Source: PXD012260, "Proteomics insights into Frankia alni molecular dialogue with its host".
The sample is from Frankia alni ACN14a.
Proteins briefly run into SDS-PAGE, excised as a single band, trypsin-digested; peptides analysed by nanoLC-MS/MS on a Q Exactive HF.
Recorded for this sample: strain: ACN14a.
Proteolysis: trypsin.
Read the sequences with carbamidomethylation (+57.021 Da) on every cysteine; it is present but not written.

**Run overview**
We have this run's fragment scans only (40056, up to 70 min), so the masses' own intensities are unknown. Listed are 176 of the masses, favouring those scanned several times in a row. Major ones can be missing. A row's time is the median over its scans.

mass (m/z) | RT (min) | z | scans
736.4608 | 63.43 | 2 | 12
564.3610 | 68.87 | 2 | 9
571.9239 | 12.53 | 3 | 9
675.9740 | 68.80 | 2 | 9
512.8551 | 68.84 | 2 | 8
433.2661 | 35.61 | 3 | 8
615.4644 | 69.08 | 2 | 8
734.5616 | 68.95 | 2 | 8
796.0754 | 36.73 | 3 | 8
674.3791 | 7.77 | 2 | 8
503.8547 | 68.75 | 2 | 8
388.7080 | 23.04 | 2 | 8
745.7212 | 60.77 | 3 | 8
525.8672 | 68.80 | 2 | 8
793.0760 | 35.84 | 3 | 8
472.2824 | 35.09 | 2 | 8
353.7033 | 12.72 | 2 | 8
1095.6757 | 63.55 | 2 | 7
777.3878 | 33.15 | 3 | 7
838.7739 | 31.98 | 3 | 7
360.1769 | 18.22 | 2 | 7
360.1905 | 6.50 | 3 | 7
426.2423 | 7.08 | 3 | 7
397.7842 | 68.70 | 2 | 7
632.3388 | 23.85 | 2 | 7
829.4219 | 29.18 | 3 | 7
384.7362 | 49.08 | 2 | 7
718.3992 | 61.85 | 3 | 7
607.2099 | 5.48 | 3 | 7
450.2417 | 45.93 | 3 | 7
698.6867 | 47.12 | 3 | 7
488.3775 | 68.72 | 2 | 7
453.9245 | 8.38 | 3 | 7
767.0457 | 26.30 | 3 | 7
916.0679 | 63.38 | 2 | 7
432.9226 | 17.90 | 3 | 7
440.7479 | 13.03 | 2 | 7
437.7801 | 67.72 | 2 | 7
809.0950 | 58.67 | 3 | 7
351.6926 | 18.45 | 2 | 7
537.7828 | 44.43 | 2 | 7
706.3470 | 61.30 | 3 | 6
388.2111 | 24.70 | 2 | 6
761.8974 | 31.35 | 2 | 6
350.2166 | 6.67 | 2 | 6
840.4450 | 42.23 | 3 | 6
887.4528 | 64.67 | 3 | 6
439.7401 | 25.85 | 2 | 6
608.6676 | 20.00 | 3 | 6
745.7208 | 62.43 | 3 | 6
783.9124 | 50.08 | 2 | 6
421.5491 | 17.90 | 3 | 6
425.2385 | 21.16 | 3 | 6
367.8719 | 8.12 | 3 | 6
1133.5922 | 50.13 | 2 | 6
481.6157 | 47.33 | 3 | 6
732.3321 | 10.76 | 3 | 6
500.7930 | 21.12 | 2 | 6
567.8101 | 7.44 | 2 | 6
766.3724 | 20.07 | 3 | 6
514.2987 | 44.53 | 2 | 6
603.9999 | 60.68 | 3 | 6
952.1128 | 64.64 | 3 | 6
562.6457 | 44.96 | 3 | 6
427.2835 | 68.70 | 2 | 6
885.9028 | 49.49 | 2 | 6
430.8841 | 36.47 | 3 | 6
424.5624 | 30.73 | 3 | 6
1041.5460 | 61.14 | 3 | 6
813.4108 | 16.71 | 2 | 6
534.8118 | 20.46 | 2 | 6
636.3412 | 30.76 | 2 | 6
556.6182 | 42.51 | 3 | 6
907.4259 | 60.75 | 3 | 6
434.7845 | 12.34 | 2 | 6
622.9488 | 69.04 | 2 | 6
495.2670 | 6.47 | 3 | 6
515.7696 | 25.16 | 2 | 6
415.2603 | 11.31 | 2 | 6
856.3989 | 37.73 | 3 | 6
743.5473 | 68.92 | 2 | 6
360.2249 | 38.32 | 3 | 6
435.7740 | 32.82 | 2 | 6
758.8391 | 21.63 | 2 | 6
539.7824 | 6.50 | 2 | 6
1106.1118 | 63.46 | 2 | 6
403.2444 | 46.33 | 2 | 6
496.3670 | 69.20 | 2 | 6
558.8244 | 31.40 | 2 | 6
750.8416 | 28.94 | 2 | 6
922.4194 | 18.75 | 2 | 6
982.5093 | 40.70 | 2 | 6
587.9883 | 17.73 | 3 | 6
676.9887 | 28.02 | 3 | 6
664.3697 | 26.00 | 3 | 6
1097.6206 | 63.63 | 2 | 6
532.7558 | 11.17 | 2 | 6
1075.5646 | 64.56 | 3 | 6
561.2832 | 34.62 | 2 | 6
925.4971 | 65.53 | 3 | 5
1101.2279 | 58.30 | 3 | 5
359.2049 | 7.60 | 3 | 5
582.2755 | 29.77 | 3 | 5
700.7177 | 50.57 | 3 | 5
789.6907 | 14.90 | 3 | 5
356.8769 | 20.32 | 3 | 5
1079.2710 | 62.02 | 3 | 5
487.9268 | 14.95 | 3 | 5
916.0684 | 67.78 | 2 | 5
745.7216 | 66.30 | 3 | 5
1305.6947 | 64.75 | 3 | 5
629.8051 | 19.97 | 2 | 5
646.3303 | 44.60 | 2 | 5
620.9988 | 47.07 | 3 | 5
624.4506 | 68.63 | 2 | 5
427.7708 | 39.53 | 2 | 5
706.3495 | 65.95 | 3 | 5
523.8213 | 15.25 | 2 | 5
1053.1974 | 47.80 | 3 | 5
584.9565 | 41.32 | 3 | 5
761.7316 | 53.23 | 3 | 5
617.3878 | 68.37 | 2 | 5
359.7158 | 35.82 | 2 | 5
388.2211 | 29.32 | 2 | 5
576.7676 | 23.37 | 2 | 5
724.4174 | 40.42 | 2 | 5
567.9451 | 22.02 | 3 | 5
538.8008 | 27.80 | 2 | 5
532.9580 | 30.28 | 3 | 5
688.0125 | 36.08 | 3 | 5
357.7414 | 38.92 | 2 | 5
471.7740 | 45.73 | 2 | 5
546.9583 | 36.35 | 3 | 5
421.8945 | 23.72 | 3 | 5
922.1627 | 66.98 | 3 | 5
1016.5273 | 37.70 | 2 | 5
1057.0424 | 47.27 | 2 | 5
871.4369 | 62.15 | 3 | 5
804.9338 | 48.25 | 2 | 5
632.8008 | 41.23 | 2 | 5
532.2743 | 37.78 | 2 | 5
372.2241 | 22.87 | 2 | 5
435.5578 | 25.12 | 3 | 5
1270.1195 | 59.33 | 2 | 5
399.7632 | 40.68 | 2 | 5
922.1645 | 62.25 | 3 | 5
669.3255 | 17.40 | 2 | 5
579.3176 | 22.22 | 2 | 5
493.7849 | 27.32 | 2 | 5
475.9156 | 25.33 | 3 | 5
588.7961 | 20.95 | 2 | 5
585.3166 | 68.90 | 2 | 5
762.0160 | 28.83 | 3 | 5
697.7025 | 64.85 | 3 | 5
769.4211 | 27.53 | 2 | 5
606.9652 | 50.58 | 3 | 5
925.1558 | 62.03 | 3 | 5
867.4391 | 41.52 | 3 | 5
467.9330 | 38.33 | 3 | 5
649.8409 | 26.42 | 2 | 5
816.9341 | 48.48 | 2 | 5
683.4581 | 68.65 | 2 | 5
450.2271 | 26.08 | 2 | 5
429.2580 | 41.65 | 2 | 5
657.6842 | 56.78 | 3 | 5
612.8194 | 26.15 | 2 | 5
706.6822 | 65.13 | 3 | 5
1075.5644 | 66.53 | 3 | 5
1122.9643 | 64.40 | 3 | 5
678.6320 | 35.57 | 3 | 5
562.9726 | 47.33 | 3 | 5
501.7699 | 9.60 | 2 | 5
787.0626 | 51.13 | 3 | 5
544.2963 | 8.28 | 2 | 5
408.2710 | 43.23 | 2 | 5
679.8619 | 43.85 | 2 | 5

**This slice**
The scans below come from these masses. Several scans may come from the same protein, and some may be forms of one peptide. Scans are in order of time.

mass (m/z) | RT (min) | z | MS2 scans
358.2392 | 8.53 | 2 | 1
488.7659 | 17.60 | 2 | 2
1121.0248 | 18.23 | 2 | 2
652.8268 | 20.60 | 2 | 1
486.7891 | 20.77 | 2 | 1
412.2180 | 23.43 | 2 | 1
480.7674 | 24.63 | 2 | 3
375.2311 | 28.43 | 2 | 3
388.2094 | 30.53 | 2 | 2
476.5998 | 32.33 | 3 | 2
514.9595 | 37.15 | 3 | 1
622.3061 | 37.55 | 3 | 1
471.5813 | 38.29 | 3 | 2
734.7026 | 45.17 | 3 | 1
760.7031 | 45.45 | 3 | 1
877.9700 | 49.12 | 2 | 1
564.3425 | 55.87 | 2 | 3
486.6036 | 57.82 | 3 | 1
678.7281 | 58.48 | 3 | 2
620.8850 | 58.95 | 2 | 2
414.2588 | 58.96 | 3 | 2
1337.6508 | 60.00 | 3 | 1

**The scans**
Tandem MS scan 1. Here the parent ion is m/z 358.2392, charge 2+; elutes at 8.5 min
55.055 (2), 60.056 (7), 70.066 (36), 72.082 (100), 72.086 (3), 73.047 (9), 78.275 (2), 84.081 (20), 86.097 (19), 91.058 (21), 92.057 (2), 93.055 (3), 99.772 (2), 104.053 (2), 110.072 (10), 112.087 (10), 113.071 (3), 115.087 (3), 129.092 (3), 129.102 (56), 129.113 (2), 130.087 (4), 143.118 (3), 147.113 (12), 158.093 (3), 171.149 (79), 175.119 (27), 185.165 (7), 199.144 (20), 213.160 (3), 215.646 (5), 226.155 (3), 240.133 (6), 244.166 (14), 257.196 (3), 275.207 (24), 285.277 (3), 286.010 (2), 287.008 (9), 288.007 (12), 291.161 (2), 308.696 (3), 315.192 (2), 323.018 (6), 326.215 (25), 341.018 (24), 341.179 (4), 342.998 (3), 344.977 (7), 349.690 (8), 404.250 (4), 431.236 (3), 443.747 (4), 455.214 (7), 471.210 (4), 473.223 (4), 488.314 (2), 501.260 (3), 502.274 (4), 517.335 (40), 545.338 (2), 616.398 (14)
Call: unidentified

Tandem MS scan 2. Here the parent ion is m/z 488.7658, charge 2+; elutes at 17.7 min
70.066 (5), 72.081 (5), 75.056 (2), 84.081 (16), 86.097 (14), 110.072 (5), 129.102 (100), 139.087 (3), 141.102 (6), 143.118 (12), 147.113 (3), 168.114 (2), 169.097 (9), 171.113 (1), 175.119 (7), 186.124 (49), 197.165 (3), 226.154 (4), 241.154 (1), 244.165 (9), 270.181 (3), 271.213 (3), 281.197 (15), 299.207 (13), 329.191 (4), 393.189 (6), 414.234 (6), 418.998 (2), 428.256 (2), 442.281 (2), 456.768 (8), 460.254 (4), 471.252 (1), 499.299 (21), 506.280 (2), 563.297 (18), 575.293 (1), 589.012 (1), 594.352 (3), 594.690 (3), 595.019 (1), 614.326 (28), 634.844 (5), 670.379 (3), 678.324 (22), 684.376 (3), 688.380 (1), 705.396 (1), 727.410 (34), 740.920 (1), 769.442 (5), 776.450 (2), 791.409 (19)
Call: GKLDGIAM(+15.99)R - 0.99
From: Glyceraldehyde-3-phosphate dehydrogenase A (gapA, Q0RH05)
Labelled peaks:
  175.119 y1 +R
  393.189 y3 +AM(+15.99)
  506.280 y4 +I
  563.297 y5 +G
  678.324 y6 +D
  791.409 y7 +L
  460.254 y8²⁺ +K
  186.124 b2 +GK
  299.207 b3 +L
  414.234 b4 +D
  471.252 b5 +G
  329.191 y3-CH4SO
  442.281 y4-CH4SO
  499.299 y5-CH4SO
  614.326 y6-CH4SO
  727.410 y7-CH4SO
  428.256 y8-CH4SO²⁺
  168.114 b2-H2O
  169.097 b2-NH3
  281.197 b3-H2O
  271.213 a3
  456.768 parent-CH4SO²⁺
  84.081 Imm-K-NH3
  86.097 Imm-L/I

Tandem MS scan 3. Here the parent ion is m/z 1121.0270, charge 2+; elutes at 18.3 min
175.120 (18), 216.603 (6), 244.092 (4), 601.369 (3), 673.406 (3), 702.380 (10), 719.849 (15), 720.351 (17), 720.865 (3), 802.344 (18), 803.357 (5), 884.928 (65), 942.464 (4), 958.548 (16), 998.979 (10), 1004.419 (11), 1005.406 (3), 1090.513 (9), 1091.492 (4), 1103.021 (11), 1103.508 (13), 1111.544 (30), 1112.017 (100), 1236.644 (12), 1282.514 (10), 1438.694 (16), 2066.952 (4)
Call: not identified

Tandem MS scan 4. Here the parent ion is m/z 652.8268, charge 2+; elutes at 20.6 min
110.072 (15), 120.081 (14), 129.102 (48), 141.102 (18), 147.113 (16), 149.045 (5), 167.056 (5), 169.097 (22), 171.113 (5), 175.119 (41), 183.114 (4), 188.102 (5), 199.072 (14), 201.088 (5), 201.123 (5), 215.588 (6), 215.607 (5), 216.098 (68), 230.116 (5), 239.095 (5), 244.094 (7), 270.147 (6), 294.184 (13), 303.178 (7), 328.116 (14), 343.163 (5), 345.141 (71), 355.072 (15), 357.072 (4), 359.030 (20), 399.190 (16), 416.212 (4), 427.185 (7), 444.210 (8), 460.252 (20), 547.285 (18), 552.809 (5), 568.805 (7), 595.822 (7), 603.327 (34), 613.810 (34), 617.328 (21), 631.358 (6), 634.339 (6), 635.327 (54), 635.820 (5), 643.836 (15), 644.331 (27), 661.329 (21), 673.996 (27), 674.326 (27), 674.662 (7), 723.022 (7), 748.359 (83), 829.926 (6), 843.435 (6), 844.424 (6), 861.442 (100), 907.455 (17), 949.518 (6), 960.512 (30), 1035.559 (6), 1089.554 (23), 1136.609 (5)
Call: TNEVLSNSPSTR - 0.99
From: DUF6879 domain-containing protein (FRAAL0369, Q0RTQ3)
Labelled peaks:
  175.119 y1 +R
  460.252 y4 +PST
  547.285 y5 +S
  661.329 y6 +N
  748.359 y7 +S
  861.442 y8 +L
  960.512 y9 +V
  1089.554 y10 +E
  216.098 b2 +TN
  345.141 b3 +E
  444.210 b4 +V
  644.331 b6 +LS
  843.435 y8-H2O
  844.424 y8-NH3
  199.072 b2-NH3
  328.116 b3-NH3
  427.185 b4-NH3
  188.102 a2
  416.212 a4
  183.114 int(LS-H2O)
  201.123 int(LS)
  244.094 int(NE)
  343.163 int(NEV)

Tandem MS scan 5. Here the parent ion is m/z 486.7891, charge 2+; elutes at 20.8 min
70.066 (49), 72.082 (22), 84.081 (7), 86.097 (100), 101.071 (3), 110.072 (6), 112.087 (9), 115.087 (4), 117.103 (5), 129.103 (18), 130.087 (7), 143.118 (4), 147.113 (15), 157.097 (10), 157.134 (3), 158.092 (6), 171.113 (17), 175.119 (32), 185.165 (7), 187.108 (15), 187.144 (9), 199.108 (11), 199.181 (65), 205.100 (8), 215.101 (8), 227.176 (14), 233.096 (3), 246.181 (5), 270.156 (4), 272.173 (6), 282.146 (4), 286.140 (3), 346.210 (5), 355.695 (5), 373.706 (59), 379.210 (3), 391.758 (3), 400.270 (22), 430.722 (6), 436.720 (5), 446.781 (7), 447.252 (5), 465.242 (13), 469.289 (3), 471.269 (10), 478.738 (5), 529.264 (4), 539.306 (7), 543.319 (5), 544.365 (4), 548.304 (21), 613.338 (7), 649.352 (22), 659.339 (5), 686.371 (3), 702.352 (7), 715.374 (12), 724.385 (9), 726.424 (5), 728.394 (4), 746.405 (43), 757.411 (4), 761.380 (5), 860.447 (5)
Call: IIPTTTGAAK - 0.99
From: Glyceraldehyde-3-phosphate dehydrogenase A (gapA, Q0RH05)
Labelled peaks:
  147.113 y1 +K
  346.210 y4 +GAA
  447.252 y5 +T
  548.304 y6 +T
  649.352 y7 +T
  746.405 y8 +P
  373.706 y8²⁺
  227.176 b2 +II
  129.103 y1-H2O
  130.087 y1-NH3
  728.394 y8-H2O
  199.181 a2
  171.113 int(PT-CO)
  199.108 int(PT)
  529.264 int(PTTTGA)
  70.066 Imm-P
  84.081 Imm-K-NH3
  86.097 Imm-L/I

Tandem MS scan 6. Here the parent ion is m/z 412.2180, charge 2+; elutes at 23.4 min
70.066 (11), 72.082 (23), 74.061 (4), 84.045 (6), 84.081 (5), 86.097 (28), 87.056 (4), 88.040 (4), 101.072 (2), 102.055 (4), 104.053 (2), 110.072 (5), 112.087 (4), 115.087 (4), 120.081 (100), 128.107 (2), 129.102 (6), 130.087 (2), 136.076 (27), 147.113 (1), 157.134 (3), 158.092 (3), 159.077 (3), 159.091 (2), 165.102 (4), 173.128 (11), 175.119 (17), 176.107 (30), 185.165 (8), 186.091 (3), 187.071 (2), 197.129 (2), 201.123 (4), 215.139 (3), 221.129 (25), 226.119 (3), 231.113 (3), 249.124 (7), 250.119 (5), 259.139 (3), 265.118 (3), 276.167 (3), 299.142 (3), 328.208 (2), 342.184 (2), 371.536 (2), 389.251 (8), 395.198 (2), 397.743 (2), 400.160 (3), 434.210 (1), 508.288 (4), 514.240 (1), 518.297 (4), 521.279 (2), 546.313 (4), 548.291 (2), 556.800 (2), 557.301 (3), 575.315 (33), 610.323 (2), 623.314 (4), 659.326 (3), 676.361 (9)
Call: FTGELTR - 0.99
From: Succinate-semialdehyde dehydrogenase I, NADP-dependent (FRAAL6082, Q0RCW8)
Labelled peaks:
  175.119 y1 +R
  276.167 y2 +T
  389.251 y3 +L
  518.297 y4 +E
  575.315 y5 +G
  676.361 y6 +T
  249.124 b2 +FT
  158.092 y1-NH3
  259.139 y2-NH3
  557.301 y5-H2O
  231.113 b2-H2O
  221.129 a2
  159.077 int(TG)
  187.071 int(GE)
  197.129 int(LT-H2O)
  215.139 int(LT)
  74.061 Imm-T
  84.045 Imm-E-H2O
  86.097 Imm-L/I
  102.055 Imm-E
  112.087 Imm-R-NH3
  120.081 Imm-F

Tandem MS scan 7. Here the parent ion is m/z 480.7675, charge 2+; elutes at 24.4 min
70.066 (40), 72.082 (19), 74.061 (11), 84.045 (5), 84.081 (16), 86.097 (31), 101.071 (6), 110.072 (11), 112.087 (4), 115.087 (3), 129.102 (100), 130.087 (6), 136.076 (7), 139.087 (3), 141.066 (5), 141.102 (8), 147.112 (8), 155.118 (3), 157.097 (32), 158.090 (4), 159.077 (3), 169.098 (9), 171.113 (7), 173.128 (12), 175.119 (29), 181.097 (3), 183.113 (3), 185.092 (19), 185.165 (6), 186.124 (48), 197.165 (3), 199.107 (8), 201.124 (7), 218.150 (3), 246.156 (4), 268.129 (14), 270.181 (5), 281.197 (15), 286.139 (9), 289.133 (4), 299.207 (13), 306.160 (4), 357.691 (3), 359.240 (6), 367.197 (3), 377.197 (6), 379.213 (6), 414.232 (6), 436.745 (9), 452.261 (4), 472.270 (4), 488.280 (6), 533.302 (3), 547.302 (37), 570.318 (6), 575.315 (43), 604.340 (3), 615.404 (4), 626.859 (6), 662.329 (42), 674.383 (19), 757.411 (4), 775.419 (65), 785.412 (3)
Relative to scan 2, the neutral mass is about 16.00 Da lighter. The peaks in common include scan 2's b2, b3, b4 and y1. Moved by the same mass, divided by the ion's charge: scan 2's y3 to 377.197, y5 to 547.302, y6 to 662.329, y7 to 775.419, y8²⁺ to 452.261.
Call: GKLDGIAMR - 0.99
From: Glyceraldehyde-3-phosphate dehydrogenase A (gapA, Q0RH05)
Labelled peaks:
  175.119 y1 +R
  306.160 y2 +M
  377.197 y3 +A
  547.302 y5 +GI
  662.329 y6 +D
  775.419 y7 +L
  452.261 y8²⁺ +K
  186.124 b2 +GK
  299.207 b3 +L
  414.232 b4 +D
  158.090 y1-NH3
  289.133 y2-NH3
  472.270 y4-H2O
  169.098 b2-NH3
  281.197 b3-H2O
  199.107 b4-NH3²⁺
  286.139 int(LDG)
  84.081 Imm-K-NH3
  86.097 Imm-L/I
  112.087 Imm-R-NH3

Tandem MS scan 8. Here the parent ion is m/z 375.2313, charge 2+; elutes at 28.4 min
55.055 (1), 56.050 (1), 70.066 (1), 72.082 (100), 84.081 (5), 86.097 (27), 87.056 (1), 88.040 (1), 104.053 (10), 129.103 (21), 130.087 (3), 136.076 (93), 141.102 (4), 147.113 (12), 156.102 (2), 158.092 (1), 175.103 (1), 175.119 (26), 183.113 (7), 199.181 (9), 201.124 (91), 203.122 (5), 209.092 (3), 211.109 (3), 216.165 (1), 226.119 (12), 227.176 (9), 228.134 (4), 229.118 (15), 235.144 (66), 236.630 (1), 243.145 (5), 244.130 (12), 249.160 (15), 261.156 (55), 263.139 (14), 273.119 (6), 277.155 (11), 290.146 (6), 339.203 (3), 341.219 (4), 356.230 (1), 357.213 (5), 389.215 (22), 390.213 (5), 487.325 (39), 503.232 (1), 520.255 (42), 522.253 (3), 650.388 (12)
Call: no peptide assigned

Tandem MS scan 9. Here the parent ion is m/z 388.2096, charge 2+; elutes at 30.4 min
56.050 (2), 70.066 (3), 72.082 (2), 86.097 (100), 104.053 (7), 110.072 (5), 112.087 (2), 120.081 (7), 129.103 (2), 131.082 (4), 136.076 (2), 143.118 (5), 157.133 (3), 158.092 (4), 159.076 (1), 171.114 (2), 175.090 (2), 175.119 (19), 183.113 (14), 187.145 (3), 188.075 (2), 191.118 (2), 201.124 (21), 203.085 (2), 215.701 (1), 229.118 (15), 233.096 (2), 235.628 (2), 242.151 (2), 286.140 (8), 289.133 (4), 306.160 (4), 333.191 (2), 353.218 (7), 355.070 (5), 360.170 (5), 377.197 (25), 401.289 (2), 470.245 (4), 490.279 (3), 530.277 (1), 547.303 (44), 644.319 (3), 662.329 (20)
Relative to scan 7, this peptide measures about 185.12 Da lighter. Recurring here: scan 7's y1, y2, y3, y5 and y6. Moved by the same mass: scan 7's b4 to 229.118 (b2 here).
Call: LDGIAMR - 0.99
From: Glyceraldehyde-3-phosphate dehydrogenase A (gapA, Q0RH05)
Labelled peaks:
  175.119 y1 +R
  306.160 y2 +M
  377.197 y3 +A
  490.279 y4 +I
  547.303 y5 +G
  662.329 y6 +D
  229.118 b2 +LD
  286.140 b3 +G
  158.092 y1-NH3
  289.133 y2-NH3
  360.170 y3-NH3
  530.277 y5-NH3
  644.319 y6-H2O
  201.124 a2
  143.118 int(GI-CO)
  171.114 int(GI)
  175.090 int(AM-CO)
  203.085 int(AM)
  242.151 int(GIA)
  86.097 Imm-L/I
  104.053 Imm-M
  112.087 Imm-R-NH3

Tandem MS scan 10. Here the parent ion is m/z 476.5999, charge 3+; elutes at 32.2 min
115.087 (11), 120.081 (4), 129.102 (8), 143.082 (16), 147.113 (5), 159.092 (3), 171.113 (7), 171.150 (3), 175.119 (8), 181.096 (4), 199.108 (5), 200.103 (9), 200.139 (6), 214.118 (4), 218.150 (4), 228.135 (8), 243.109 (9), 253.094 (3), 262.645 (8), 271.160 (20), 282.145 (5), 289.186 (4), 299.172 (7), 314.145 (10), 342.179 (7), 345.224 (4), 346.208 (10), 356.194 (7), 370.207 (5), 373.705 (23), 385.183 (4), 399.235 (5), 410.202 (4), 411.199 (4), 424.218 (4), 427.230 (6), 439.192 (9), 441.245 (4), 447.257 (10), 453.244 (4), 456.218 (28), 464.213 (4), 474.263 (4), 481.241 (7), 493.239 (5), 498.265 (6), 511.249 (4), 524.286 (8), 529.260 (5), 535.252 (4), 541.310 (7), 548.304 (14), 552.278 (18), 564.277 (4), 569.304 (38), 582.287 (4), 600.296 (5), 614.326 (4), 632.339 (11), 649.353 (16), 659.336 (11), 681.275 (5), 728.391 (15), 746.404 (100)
Compared with scan 5, this peptide measures about 455.21 Da heavier. The peaks in common include that scan's y1, y4, y5, y6, y7, y8 and y8²⁺.
Call: AAAQNIIPTTTGAAK - 0.99
From: Glyceraldehyde-3-phosphate dehydrogenase A (gapA, Q0RH05)
Labelled peaks:
  147.113 y1 +K
  218.150 y2 +A
  289.186 y3 +A
  346.208 y4 +G
  447.257 y5 +T
  548.304 y6 +T
  649.353 y7 +T
  746.404 y8 +P
  373.705 y8²⁺
  143.082 b2 +AA
  214.118 b3 +A
  342.179 b4 +Q
  456.218 b5 +N
  569.304 b6 +I
  129.102 y1-H2O
  200.139 y2-H2O
  728.391 y8-H2O
  439.192 b5-NH3
  552.278 b6-NH3
  115.087 a2
  541.310 a6
  171.113 int(PT-CO)
  181.096 int(PT-H2O)
  199.108 int(PT)
  200.103 int(AQ)
  228.135 int(NI)
  243.109 int(QN)
  314.145 int(AQN)
  356.194 int(QNI)
  385.183 int(AAQN)
  427.230 int(AQNI)
  529.260 int(PTTTGA)

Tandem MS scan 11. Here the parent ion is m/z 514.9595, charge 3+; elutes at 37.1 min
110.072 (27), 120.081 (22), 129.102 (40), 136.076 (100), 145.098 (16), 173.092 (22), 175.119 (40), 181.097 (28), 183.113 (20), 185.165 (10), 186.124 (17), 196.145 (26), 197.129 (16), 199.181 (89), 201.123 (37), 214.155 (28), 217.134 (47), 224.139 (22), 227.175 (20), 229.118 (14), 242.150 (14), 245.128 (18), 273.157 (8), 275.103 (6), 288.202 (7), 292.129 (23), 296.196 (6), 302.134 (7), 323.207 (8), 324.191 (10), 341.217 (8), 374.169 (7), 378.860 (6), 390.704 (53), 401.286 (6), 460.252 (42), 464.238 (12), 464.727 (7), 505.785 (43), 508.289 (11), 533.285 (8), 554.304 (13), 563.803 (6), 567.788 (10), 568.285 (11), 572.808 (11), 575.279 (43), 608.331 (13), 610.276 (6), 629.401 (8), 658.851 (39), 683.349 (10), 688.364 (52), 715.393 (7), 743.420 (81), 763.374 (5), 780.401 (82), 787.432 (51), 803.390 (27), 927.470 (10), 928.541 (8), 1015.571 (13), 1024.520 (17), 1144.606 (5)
Call: LITAESGKPLTWAR - 0.99
From: Succinate-semialdehyde dehydrogenase I, NADP-dependent (FRAAL6082, Q0RCW8)
Labelled peaks:
  175.119 y1 +R
  533.285 y4 +TWA
  743.420 y6 +PL
  928.541 y8 +GK
  1015.571 y9 +S
  508.289 y9²⁺
  1144.606 y10 +E
  572.808 y10²⁺
  608.331 y11²⁺ +A
  658.851 y12²⁺ +T
  715.393 y13²⁺ +I
  227.175 b2 +LI
  563.803 y10-H2O²⁺
  199.181 a2
  273.157 int(SGK)
  302.134 int(TAE)
Probable second peptide in the scan: EVYQPFPEEHLR/3 at m/z 515.26, with b2 229.118, y2 288.202, y4 554.304, y5 683.349, y6 780.401, y7 927.470, y8 1024.520

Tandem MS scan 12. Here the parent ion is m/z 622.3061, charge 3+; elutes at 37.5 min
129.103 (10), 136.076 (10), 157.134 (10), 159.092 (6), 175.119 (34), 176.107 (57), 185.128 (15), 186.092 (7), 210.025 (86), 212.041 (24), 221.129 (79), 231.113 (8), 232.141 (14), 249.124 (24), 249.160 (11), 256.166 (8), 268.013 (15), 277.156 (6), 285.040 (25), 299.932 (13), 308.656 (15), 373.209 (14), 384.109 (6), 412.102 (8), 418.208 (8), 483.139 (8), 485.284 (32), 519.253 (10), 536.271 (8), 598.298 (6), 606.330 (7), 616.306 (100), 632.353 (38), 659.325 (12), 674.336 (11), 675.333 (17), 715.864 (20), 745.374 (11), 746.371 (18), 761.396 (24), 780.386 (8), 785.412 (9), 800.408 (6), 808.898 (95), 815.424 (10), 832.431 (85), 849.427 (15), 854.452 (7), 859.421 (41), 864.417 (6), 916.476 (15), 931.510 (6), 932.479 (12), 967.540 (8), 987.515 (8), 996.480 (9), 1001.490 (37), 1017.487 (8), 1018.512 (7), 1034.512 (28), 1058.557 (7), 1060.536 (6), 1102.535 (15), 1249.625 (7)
Call: FTGELTRLDTDPTGEGR - 0.99
From: Succinate-semialdehyde dehydrogenase I, NADP-dependent (FRAAL6082, Q0RCW8)
Labelled peaks:
  175.119 y1 +R
  232.141 y2 +G
  418.208 y4 +GE
  519.253 y5 +T
  616.306 y6 +P
  308.656 y6²⁺
  659.325 y12²⁺
  715.864 y13²⁺ +L
  780.386 y14²⁺ +E
  808.898 y15²⁺ +G
  859.421 y16²⁺ +T
  249.124 b2 +FT
  598.298 y6-H2O
  231.113 b2-H2O
  221.129 a2

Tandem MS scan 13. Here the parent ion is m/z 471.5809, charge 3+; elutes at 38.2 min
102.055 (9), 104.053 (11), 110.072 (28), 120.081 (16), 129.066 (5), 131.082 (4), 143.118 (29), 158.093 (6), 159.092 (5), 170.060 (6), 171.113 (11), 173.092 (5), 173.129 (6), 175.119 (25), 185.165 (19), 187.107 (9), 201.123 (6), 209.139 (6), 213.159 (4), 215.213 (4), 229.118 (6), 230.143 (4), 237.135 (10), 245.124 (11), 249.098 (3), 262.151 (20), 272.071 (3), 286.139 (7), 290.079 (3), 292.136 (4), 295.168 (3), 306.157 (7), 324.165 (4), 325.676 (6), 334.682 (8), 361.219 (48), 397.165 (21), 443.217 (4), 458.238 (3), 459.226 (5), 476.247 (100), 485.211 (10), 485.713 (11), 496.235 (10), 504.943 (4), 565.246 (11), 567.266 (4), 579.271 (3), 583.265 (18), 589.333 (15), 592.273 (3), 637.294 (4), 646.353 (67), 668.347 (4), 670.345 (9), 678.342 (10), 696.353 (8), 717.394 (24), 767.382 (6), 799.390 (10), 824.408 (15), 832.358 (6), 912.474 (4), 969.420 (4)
Call: none found

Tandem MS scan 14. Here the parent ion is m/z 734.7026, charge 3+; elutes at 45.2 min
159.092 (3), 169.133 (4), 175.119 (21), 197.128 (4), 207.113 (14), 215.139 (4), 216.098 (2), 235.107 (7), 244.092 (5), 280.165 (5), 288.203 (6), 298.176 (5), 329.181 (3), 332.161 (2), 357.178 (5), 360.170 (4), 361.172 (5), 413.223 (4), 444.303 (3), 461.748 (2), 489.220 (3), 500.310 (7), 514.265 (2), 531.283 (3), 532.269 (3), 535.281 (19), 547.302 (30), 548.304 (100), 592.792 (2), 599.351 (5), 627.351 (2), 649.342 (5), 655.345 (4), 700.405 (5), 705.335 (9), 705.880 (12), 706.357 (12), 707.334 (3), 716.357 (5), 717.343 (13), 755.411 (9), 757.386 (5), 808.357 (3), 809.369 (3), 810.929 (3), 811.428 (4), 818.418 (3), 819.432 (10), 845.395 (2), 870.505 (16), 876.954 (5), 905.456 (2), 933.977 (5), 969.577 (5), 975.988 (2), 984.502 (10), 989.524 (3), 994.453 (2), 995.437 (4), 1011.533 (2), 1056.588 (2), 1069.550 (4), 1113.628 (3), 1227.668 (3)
Call: AYTNDQVILDFPHEDLRR - 0.99
From: Glyceraldehyde-3-phosphate dehydrogenase A (gapA, Q0RH05)
Labelled peaks:
  175.119 y1 +R
  444.303 y3 +LR
  280.165 y4²⁺ +D
  413.223 y6²⁺ +HE
  461.748 y7²⁺ +P
  1069.550 y8 +F
  535.281 y8²⁺
  592.792 y9²⁺ +D
  649.342 y10²⁺ +L
  705.880 y11²⁺ +I
  755.411 y12²⁺ +V
  819.432 y13²⁺ +Q
  876.954 y14²⁺ +D
  933.977 y15²⁺ +N
  984.502 y16²⁺ +T
  235.107 b2 +AY
  905.456 y7-NH3
  810.929 y13-NH3²⁺
  975.988 y16-NH3²⁺
  207.113 a2
  514.265 int(EDLR)
  811.428 y13-NH3²⁺+i

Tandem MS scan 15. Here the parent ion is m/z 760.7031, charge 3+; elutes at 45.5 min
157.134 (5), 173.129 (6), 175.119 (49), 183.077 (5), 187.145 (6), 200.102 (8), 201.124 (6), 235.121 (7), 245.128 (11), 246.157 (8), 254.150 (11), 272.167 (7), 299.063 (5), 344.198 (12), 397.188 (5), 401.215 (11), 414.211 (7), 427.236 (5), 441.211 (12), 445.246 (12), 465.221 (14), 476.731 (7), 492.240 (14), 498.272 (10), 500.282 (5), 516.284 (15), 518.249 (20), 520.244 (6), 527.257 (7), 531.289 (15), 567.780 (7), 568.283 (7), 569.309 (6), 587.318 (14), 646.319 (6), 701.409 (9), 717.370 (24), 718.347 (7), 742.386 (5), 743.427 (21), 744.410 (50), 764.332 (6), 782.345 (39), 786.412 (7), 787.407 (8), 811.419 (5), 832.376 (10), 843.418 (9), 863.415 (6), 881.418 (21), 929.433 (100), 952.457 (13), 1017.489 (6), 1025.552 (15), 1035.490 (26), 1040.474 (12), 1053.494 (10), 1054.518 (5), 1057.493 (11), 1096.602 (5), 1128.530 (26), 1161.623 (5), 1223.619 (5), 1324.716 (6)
Call: HPFDDGLVATVAQPDADQVER - 0.99
From: Succinate-semialdehyde dehydrogenase I, NADP-dependent (FRAAL6082, Q0RCW8)
Labelled peaks:
  175.119 y1 +R
  531.289 y4 +QVE
  646.319 y5 +D
  832.376 y7 +DA
  929.433 y8 +P
  465.221 y8²⁺
  1057.493 y9 +Q
  1128.530 y10 +A
  235.121 b2 +HP
  782.345 b7
  881.418 b8 +V
  441.211 b8²⁺
  952.457 b9 +A
  476.731 b9²⁺
  1053.494 b10 +T
  527.257 b10²⁺
  1223.619 b12 +VA
  1040.474 y9-NH3
  520.244 y9-H2O²⁺
  764.332 b7-H2O
  863.415 b8-H2O
  1035.490 b10-H2O
  518.249 b10-H2O²⁺
  567.780 b11-H2O²⁺
  173.129 int(TV-CO)
  200.102 int(AQ)
  201.124 int(TV)
  245.128 int(PF)
  568.283 b11-H2O²⁺+i

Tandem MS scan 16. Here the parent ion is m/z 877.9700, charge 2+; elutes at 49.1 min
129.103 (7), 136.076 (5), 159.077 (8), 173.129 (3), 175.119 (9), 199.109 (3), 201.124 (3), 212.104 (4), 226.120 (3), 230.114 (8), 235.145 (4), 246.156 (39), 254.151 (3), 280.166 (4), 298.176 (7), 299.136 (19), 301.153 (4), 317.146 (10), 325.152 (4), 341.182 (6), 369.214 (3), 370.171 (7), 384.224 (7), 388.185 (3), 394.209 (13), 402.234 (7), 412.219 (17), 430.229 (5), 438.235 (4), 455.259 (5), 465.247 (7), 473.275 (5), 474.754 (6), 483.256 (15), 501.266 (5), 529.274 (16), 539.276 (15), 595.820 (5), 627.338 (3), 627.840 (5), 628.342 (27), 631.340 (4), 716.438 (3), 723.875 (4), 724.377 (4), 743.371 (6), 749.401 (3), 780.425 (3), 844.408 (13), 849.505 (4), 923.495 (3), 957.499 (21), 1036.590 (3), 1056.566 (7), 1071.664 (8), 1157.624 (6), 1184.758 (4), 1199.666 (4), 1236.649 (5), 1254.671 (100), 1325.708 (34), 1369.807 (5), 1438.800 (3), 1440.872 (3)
Call: TGASIAPTVLTDVPADAR - 0.99
From: Succinate-semialdehyde dehydrogenase I, NADP-dependent (FRAAL6082, Q0RCW8)
Labelled peaks:
  175.119 y1 +R
  246.156 y2 +A
  529.274 y5 +PAD
  628.342 y6 +V
  743.371 y7 +D
  844.408 y8 +T
  957.499 y9 +L
  1056.566 y10 +V
  1157.624 y11 +T
  1254.671 y12 +P
  627.840 y12²⁺
  1325.708 y13 +A
  1438.800 y14 +I
  159.077 b2 +TG
  230.114 b3 +A
  317.146 b4 +S
  430.229 b5 +I
  501.266 b6 +A
  1236.649 y12-H2O
  212.104 b3-H2O
  299.136 b4-H2O
  412.219 b5-H2O
  483.256 b6-H2O
  780.425 b9-H2O
  402.234 a5
  473.275 a6
  173.129 int(SI-CO)
  199.109 int(PT)
  201.124 int(SI)
  280.166 int(PTV-H2O)
  298.176 int(PTV)
  369.214 int(SIAP)
  627.338 int(PTVLTD)

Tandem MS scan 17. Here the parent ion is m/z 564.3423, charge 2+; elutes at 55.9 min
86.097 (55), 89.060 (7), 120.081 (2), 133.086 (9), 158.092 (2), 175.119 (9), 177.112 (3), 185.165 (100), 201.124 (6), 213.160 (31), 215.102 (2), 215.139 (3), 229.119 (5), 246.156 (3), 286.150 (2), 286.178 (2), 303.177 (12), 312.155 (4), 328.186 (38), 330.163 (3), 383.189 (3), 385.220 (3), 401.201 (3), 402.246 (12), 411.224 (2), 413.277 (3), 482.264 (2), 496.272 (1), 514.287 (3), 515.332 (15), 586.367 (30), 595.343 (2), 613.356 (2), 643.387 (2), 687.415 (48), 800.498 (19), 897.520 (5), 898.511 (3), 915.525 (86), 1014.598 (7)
Call: LVDLTALVGAR - 0.99
From: Glyceraldehyde-3-phosphate dehydrogenase A (gapA, Q0RH05)
Labelled peaks:
  175.119 y1 +R
  246.156 y2 +A
  303.177 y3 +G
  402.246 y4 +V
  515.332 y5 +L
  586.367 y6 +A
  687.415 y7 +T
  800.498 y8 +L
  915.525 y9 +D
  1014.598 y10 +V
  213.160 b2 +LV
  328.186 b3 +D
  613.356 b6 +LTA
  158.092 y1-NH3
  286.150 y3-NH3
  385.220 y4-NH3
  897.520 y9-H2O
  595.343 b6-H2O
  185.165 a2
  201.124 int(DL-CO)
  215.102 int(VD)
  215.139 int(LT)
  229.119 int(DL)
  286.178 int(LTA)
  312.155 int(DLT-H2O)
  330.163 int(DLT)
  401.201 int(DLTA)
  86.097 Imm-L/I

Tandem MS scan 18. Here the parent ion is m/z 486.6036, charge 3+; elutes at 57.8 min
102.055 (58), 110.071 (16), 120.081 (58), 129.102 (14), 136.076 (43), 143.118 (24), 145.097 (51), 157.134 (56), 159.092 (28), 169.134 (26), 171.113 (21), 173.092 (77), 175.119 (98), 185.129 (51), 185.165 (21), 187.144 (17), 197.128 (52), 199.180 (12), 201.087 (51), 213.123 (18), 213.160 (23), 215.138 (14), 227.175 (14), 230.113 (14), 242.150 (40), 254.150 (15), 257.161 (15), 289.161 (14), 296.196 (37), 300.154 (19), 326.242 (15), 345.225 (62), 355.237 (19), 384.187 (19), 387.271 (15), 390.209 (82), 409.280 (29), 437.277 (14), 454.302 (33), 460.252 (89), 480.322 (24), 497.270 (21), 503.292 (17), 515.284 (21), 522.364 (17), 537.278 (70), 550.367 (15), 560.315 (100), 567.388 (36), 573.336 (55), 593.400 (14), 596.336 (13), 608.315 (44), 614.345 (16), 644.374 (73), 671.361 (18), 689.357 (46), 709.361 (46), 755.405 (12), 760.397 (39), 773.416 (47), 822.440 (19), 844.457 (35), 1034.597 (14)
Call: TALSAAVAEAIDAVR - 0.99
From: Uncharacterized protein (FRAAL4990, Q0RFV9)
Labelled peaks:
  175.119 y1 +R
  345.225 y3 +AV
  460.252 y4 +D
  573.336 y5 +I
  644.374 y6 +A
  773.416 y7 +E
  844.457 y8 +A
  173.092 b2 +TA
  515.284 b6
  614.345 b7 +V
  257.161 y2-NH3
  755.405 y7-H2O
  497.270 b6-H2O
  596.336 b7-H2O
  145.097 a2
  230.113 int(SAA)
  242.150 int(AAV)
  300.154 int(VAE)
  102.055 Imm-E

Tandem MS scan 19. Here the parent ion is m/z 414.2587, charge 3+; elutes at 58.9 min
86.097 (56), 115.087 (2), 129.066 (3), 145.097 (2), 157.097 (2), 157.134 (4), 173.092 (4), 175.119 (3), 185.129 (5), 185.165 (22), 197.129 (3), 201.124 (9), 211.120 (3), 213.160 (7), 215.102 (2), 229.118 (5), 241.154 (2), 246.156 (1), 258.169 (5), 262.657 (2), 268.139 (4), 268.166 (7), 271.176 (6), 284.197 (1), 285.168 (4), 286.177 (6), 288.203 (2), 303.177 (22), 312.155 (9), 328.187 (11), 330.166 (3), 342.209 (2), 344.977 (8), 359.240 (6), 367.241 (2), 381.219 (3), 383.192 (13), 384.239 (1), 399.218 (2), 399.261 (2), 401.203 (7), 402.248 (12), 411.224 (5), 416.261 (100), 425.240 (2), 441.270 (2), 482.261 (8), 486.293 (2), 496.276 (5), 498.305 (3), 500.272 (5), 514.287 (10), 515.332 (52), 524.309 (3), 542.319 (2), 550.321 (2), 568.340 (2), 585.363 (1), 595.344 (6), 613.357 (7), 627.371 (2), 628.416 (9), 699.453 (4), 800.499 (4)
Compared with scan 17, the neutral mass is about 113.08 Da heavier. Recurring here: that scan's b2, b3 and b6. Moved by the same mass: that scan's y1 to 288.203 (y2 here), y2 to 359.240 (y3 here), y3 to 416.261 (y4 here), y4 to 515.332 (y5 here), y5 to 628.416 (y6 here).
Call: LVDLTALVGARL - 0.99
From: Glyceraldehyde-3-phosphate dehydrogenase A (gapA, Q0RH05)
Labelled peaks:
  288.203 y2 +RL
  359.240 y3 +A
  416.261 y4 +G
  515.332 y5 +V
  258.169 y5²⁺
  628.416 y6 +L
  699.453 y7 +A
  800.499 y8 +T
  213.160 b2 +LV
  328.187 b3 +D
  441.270 b4 +L
  542.319 b5 +T
  613.357 b6 +A
  271.176 y2-NH3
  498.305 y5-NH3
  524.309 b5-H2O
  595.344 b6-H2O
  185.165 a2
  585.363 a6
  129.066 int(GA)
  145.097 int(TA-CO)
  157.097 int(VG)
  157.134 int(AL-CO)
  173.092 int(TA)
  185.129 int(AL)
  201.124 int(DL-CO)
  215.102 int(VD)
  229.118 int(DL)
  268.166 int(LTA-H2O)
  284.197 int(ALV)
  285.168 int(GAR)
  286.177 int(LTA)
  312.155 int(DLT-H2O)
  330.166 int(DLT)
  384.239 int(VGAR)
  399.261 int(LTAL)
  401.203 int(DLTA)
  86.097 Imm-L/I

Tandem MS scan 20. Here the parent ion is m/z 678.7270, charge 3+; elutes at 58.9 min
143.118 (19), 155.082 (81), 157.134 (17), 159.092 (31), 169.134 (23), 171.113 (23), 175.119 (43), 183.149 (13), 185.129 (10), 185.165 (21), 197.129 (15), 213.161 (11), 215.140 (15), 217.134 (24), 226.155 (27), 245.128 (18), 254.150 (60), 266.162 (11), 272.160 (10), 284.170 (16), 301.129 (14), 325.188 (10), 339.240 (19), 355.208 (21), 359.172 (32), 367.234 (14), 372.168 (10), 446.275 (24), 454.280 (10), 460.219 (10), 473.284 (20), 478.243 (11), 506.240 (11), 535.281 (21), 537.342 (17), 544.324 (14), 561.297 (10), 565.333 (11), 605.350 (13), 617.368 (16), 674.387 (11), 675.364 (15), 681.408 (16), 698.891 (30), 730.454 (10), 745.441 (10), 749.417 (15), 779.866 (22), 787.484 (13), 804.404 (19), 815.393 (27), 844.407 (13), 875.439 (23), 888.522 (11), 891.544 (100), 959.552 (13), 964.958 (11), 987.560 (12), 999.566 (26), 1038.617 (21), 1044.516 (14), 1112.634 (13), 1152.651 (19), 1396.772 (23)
Call: GPVLGITPFNFPLNLVAHK - 0.90
From: Succinate-semialdehyde dehydrogenase I, NADP-dependent (FRAAL6082, Q0RCW8)
Labelled peaks:
  284.170 y2 +HK
  355.208 y3 +A
  454.280 y4 +V
  681.408 y6 +NL
  891.544 y8 +PL
  446.275 y8²⁺
  1038.617 y9 +F
  1152.651 y10 +N
  1396.772 y12 +PF
  698.891 y12²⁺
  749.417 y13²⁺ +T
  155.082 b2 +GP
  254.150 b3 +V
  367.234 b4 +L
  537.342 b6 +GI
  266.162 y2-H2O
  226.155 a3
  339.240 a4
  272.160 int(GIT)
  325.188 int(PLN)
  359.172 int(PFN)
  460.219 int(TPFN)
  506.240 int(PFNF)

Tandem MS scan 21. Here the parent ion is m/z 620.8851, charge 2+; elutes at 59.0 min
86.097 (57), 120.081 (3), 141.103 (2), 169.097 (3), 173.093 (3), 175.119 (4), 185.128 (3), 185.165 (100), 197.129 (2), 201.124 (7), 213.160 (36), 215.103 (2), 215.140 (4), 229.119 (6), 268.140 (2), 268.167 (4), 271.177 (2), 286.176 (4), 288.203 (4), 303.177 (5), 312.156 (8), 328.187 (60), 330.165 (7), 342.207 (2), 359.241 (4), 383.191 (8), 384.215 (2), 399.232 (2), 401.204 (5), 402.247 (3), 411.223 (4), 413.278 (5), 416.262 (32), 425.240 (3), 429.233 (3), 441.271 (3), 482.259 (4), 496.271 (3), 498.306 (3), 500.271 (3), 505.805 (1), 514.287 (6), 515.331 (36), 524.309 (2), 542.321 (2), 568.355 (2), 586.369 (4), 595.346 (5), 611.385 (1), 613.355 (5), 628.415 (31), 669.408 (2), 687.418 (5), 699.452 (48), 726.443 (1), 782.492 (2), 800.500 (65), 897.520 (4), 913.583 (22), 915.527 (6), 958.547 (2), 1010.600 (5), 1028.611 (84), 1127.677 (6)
Same neutral mass as scan 19, at another charge and at about the same time. Recurring here: that scan's b6, y2, y3, y4, y5, y6, y7 and y8.
Call: LVDLTALVGARL - 0.99
From: Glyceraldehyde-3-phosphate dehydrogenase A (gapA, Q0RH05)
Labelled peaks:
  288.203 y2 +RL
  359.241 y3 +A
  416.262 y4 +G
  515.331 y5 +V
  628.415 y6 +L
  699.452 y7 +A
  800.500 y8 +T
  913.583 y9 +L
  1028.611 y10 +D
  1127.677 y11 +V
  213.160 b2 +LV
  328.187 b3 +D
  441.271 b4 +L
  542.321 b5 +T
  613.355 b6 +A
  726.443 b7 +L
  271.177 y2-NH3
  399.232 y4-NH3
  498.306 y5-NH3
  611.385 y6-NH3
  782.492 y8-H2O
  1010.600 y10-H2O
  505.805 y10-H2O²⁺
  524.309 b5-H2O
  595.346 b6-H2O
  185.165 a2
  413.278 a4
  173.093 int(TA)
  185.128 int(AL)
  197.129 int(LT-H2O)
  201.124 int(DL-CO)
  215.103 int(VD)
  215.140 int(LT)
  229.119 int(DL)
  268.167 int(LTA-H2O)
  286.176 int(LTA)
  312.156 int(DLT-H2O)
  330.165 int(DLT)
  401.204 int(DLTA)
  429.233 int(VDLT)
  86.097 Imm-L/I

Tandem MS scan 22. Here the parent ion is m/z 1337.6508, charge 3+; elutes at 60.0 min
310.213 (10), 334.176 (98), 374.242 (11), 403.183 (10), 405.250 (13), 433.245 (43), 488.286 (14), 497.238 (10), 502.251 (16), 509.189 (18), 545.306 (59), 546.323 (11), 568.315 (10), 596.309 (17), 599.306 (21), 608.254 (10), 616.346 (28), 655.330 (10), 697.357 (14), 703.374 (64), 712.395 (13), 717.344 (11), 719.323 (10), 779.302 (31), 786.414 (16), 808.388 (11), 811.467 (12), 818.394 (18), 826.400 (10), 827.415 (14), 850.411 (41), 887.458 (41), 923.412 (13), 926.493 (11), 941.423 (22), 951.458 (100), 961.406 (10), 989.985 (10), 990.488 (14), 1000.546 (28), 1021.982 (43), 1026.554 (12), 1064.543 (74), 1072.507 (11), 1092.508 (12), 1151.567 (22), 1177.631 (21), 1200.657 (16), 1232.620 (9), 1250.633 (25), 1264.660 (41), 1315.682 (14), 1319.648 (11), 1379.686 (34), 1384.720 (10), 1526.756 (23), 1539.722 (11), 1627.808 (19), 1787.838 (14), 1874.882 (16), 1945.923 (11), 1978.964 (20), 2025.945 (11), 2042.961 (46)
Call: GYLVYTEDPIVSSDIVNTPASCTFDSLLTM(+15.99)SAGNQVK picked at isotope +2 - 0.95
From: Glyceraldehyde-3-phosphate dehydrogenase A (gapA, Q0RH05)
Labelled peaks:
  374.242 y3 +QVK
  488.286 y4 +N
  545.306 y5 +G
  616.346 y6 +A
  703.374 y7 +S
  850.411 y8 +M(+15.99)
  951.458 y9 +T
  1064.543 y10 +L
  1177.631 y11 +L
  1264.660 y12 +S
  1379.686 y13 +D
  1526.756 y14 +F
  1627.808 y15 +T
  1787.838 y16 +C
  1874.882 y17 +S
  1945.923 y18 +A
  2042.961 y19 +P
  1021.982 y19²⁺
  1072.507 y20²⁺ +T
  334.176 b3 +GYL
  433.245 b4 +V
  596.309 b5 +Y
  697.357 b6 +T
  826.400 b7 +E
  941.423 b8 +D
  1151.567 b10 +PI
  1250.633 b11 +V
  1539.722 b14 +SSD
  786.414 y8-CH4SO
  887.458 y9-CH4SO
  1000.546 y10-CH4SO
  1200.657 y12-CH4SO
  1315.682 y13-CH4SO
  1978.964 y19-CH4SO
  2025.945 y19-NH3
  989.985 y19-CH4SO²⁺
  808.388 b7-H2O
  923.412 b8-H2O
  1232.620 b11-H2O
  1319.648 b12-H2O
  405.250 a4
  568.315 a5
  310.213 int(PIV)
  403.183 int(SSDI)
  509.189 int(YTED)
  599.306 int(PIVSSD)
  990.488 y19-CH4SO²⁺+i

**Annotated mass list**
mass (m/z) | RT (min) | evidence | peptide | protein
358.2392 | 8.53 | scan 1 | unknown | -
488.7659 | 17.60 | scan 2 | GKLDGIAM(+15.99)R | gapA
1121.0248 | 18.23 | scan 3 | unknown | -
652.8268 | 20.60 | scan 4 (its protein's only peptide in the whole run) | TNEVLSNSPSTR | DUF6879 domain-containing protein (Q0RTQ3) (rests on one peptide)
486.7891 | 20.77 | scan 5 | IIPTTTGAAK | gapA
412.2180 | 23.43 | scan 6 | FTGELTR | Succinate-semialdehyde dehydrogenase I, NADP-dependent (Q0RCW8)
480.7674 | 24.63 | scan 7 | GKLDGIAMR | gapA
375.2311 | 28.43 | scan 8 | unknown | -
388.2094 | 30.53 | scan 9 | LDGIAMR | gapA
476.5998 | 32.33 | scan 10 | AAAQNIIPTTTGAAK | gapA
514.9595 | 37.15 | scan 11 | LITAESGKPLTWAR | Succinate-semialdehyde dehydrogenase I, NADP-dependent (Q0RCW8)
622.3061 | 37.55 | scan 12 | FTGELTRLDTDPTGEGR | Succinate-semialdehyde dehydrogenase I, NADP-dependent (Q0RCW8)
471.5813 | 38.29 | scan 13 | unknown | -
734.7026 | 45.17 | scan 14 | AYTNDQVILDFPHEDLRR | gapA
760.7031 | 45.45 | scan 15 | HPFDDGLVATVAQPDADQVER | Succinate-semialdehyde dehydrogenase I, NADP-dependent (Q0RCW8)
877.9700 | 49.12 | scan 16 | TGASIAPTVLTDVPADAR | Succinate-semialdehyde dehydrogenase I, NADP-dependent (Q0RCW8)
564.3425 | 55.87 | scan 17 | LVDLTALVGAR | gapA
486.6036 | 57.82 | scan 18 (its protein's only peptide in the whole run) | TALSAAVAEAIDAVR | Uncharacterized protein (Q0RFV9) (rests on one peptide)
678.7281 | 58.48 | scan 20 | GPVLGITPFNFPLNLVAHK | Succinate-semialdehyde dehydrogenase I, NADP-dependent (Q0RCW8)
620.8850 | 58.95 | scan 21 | LVDLTALVGARL | gapA
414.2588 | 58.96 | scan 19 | LVDLTALVGARL | gapA
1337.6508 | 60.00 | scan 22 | GYLVYTEDPIVSSDIVNTPASCTFDSLLTM(+15.99)SAGNQVK picked at isotope +2 | gapA

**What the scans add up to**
- Scans 2, 5, 7, 9, 10, 14, 17, 19, 21 and 22: 8 peptides of Glyceraldehyde-3-phosphate dehydrogenase A (gapA, Q0RH05). These scans cover residues 182-199, 202-216, 227-235, 273-309 and 324-335 of its 335 residues.
- Scans 6, 11, 12, 15, 16 and 20: 6 peptides of Succinate-semialdehyde dehydrogenase I, NADP-dependent (FRAAL6082, Q0RCW8). These scans cover residues 24-44, 85-98, 118-134, 144-162 and 358-375 of its 480 residues.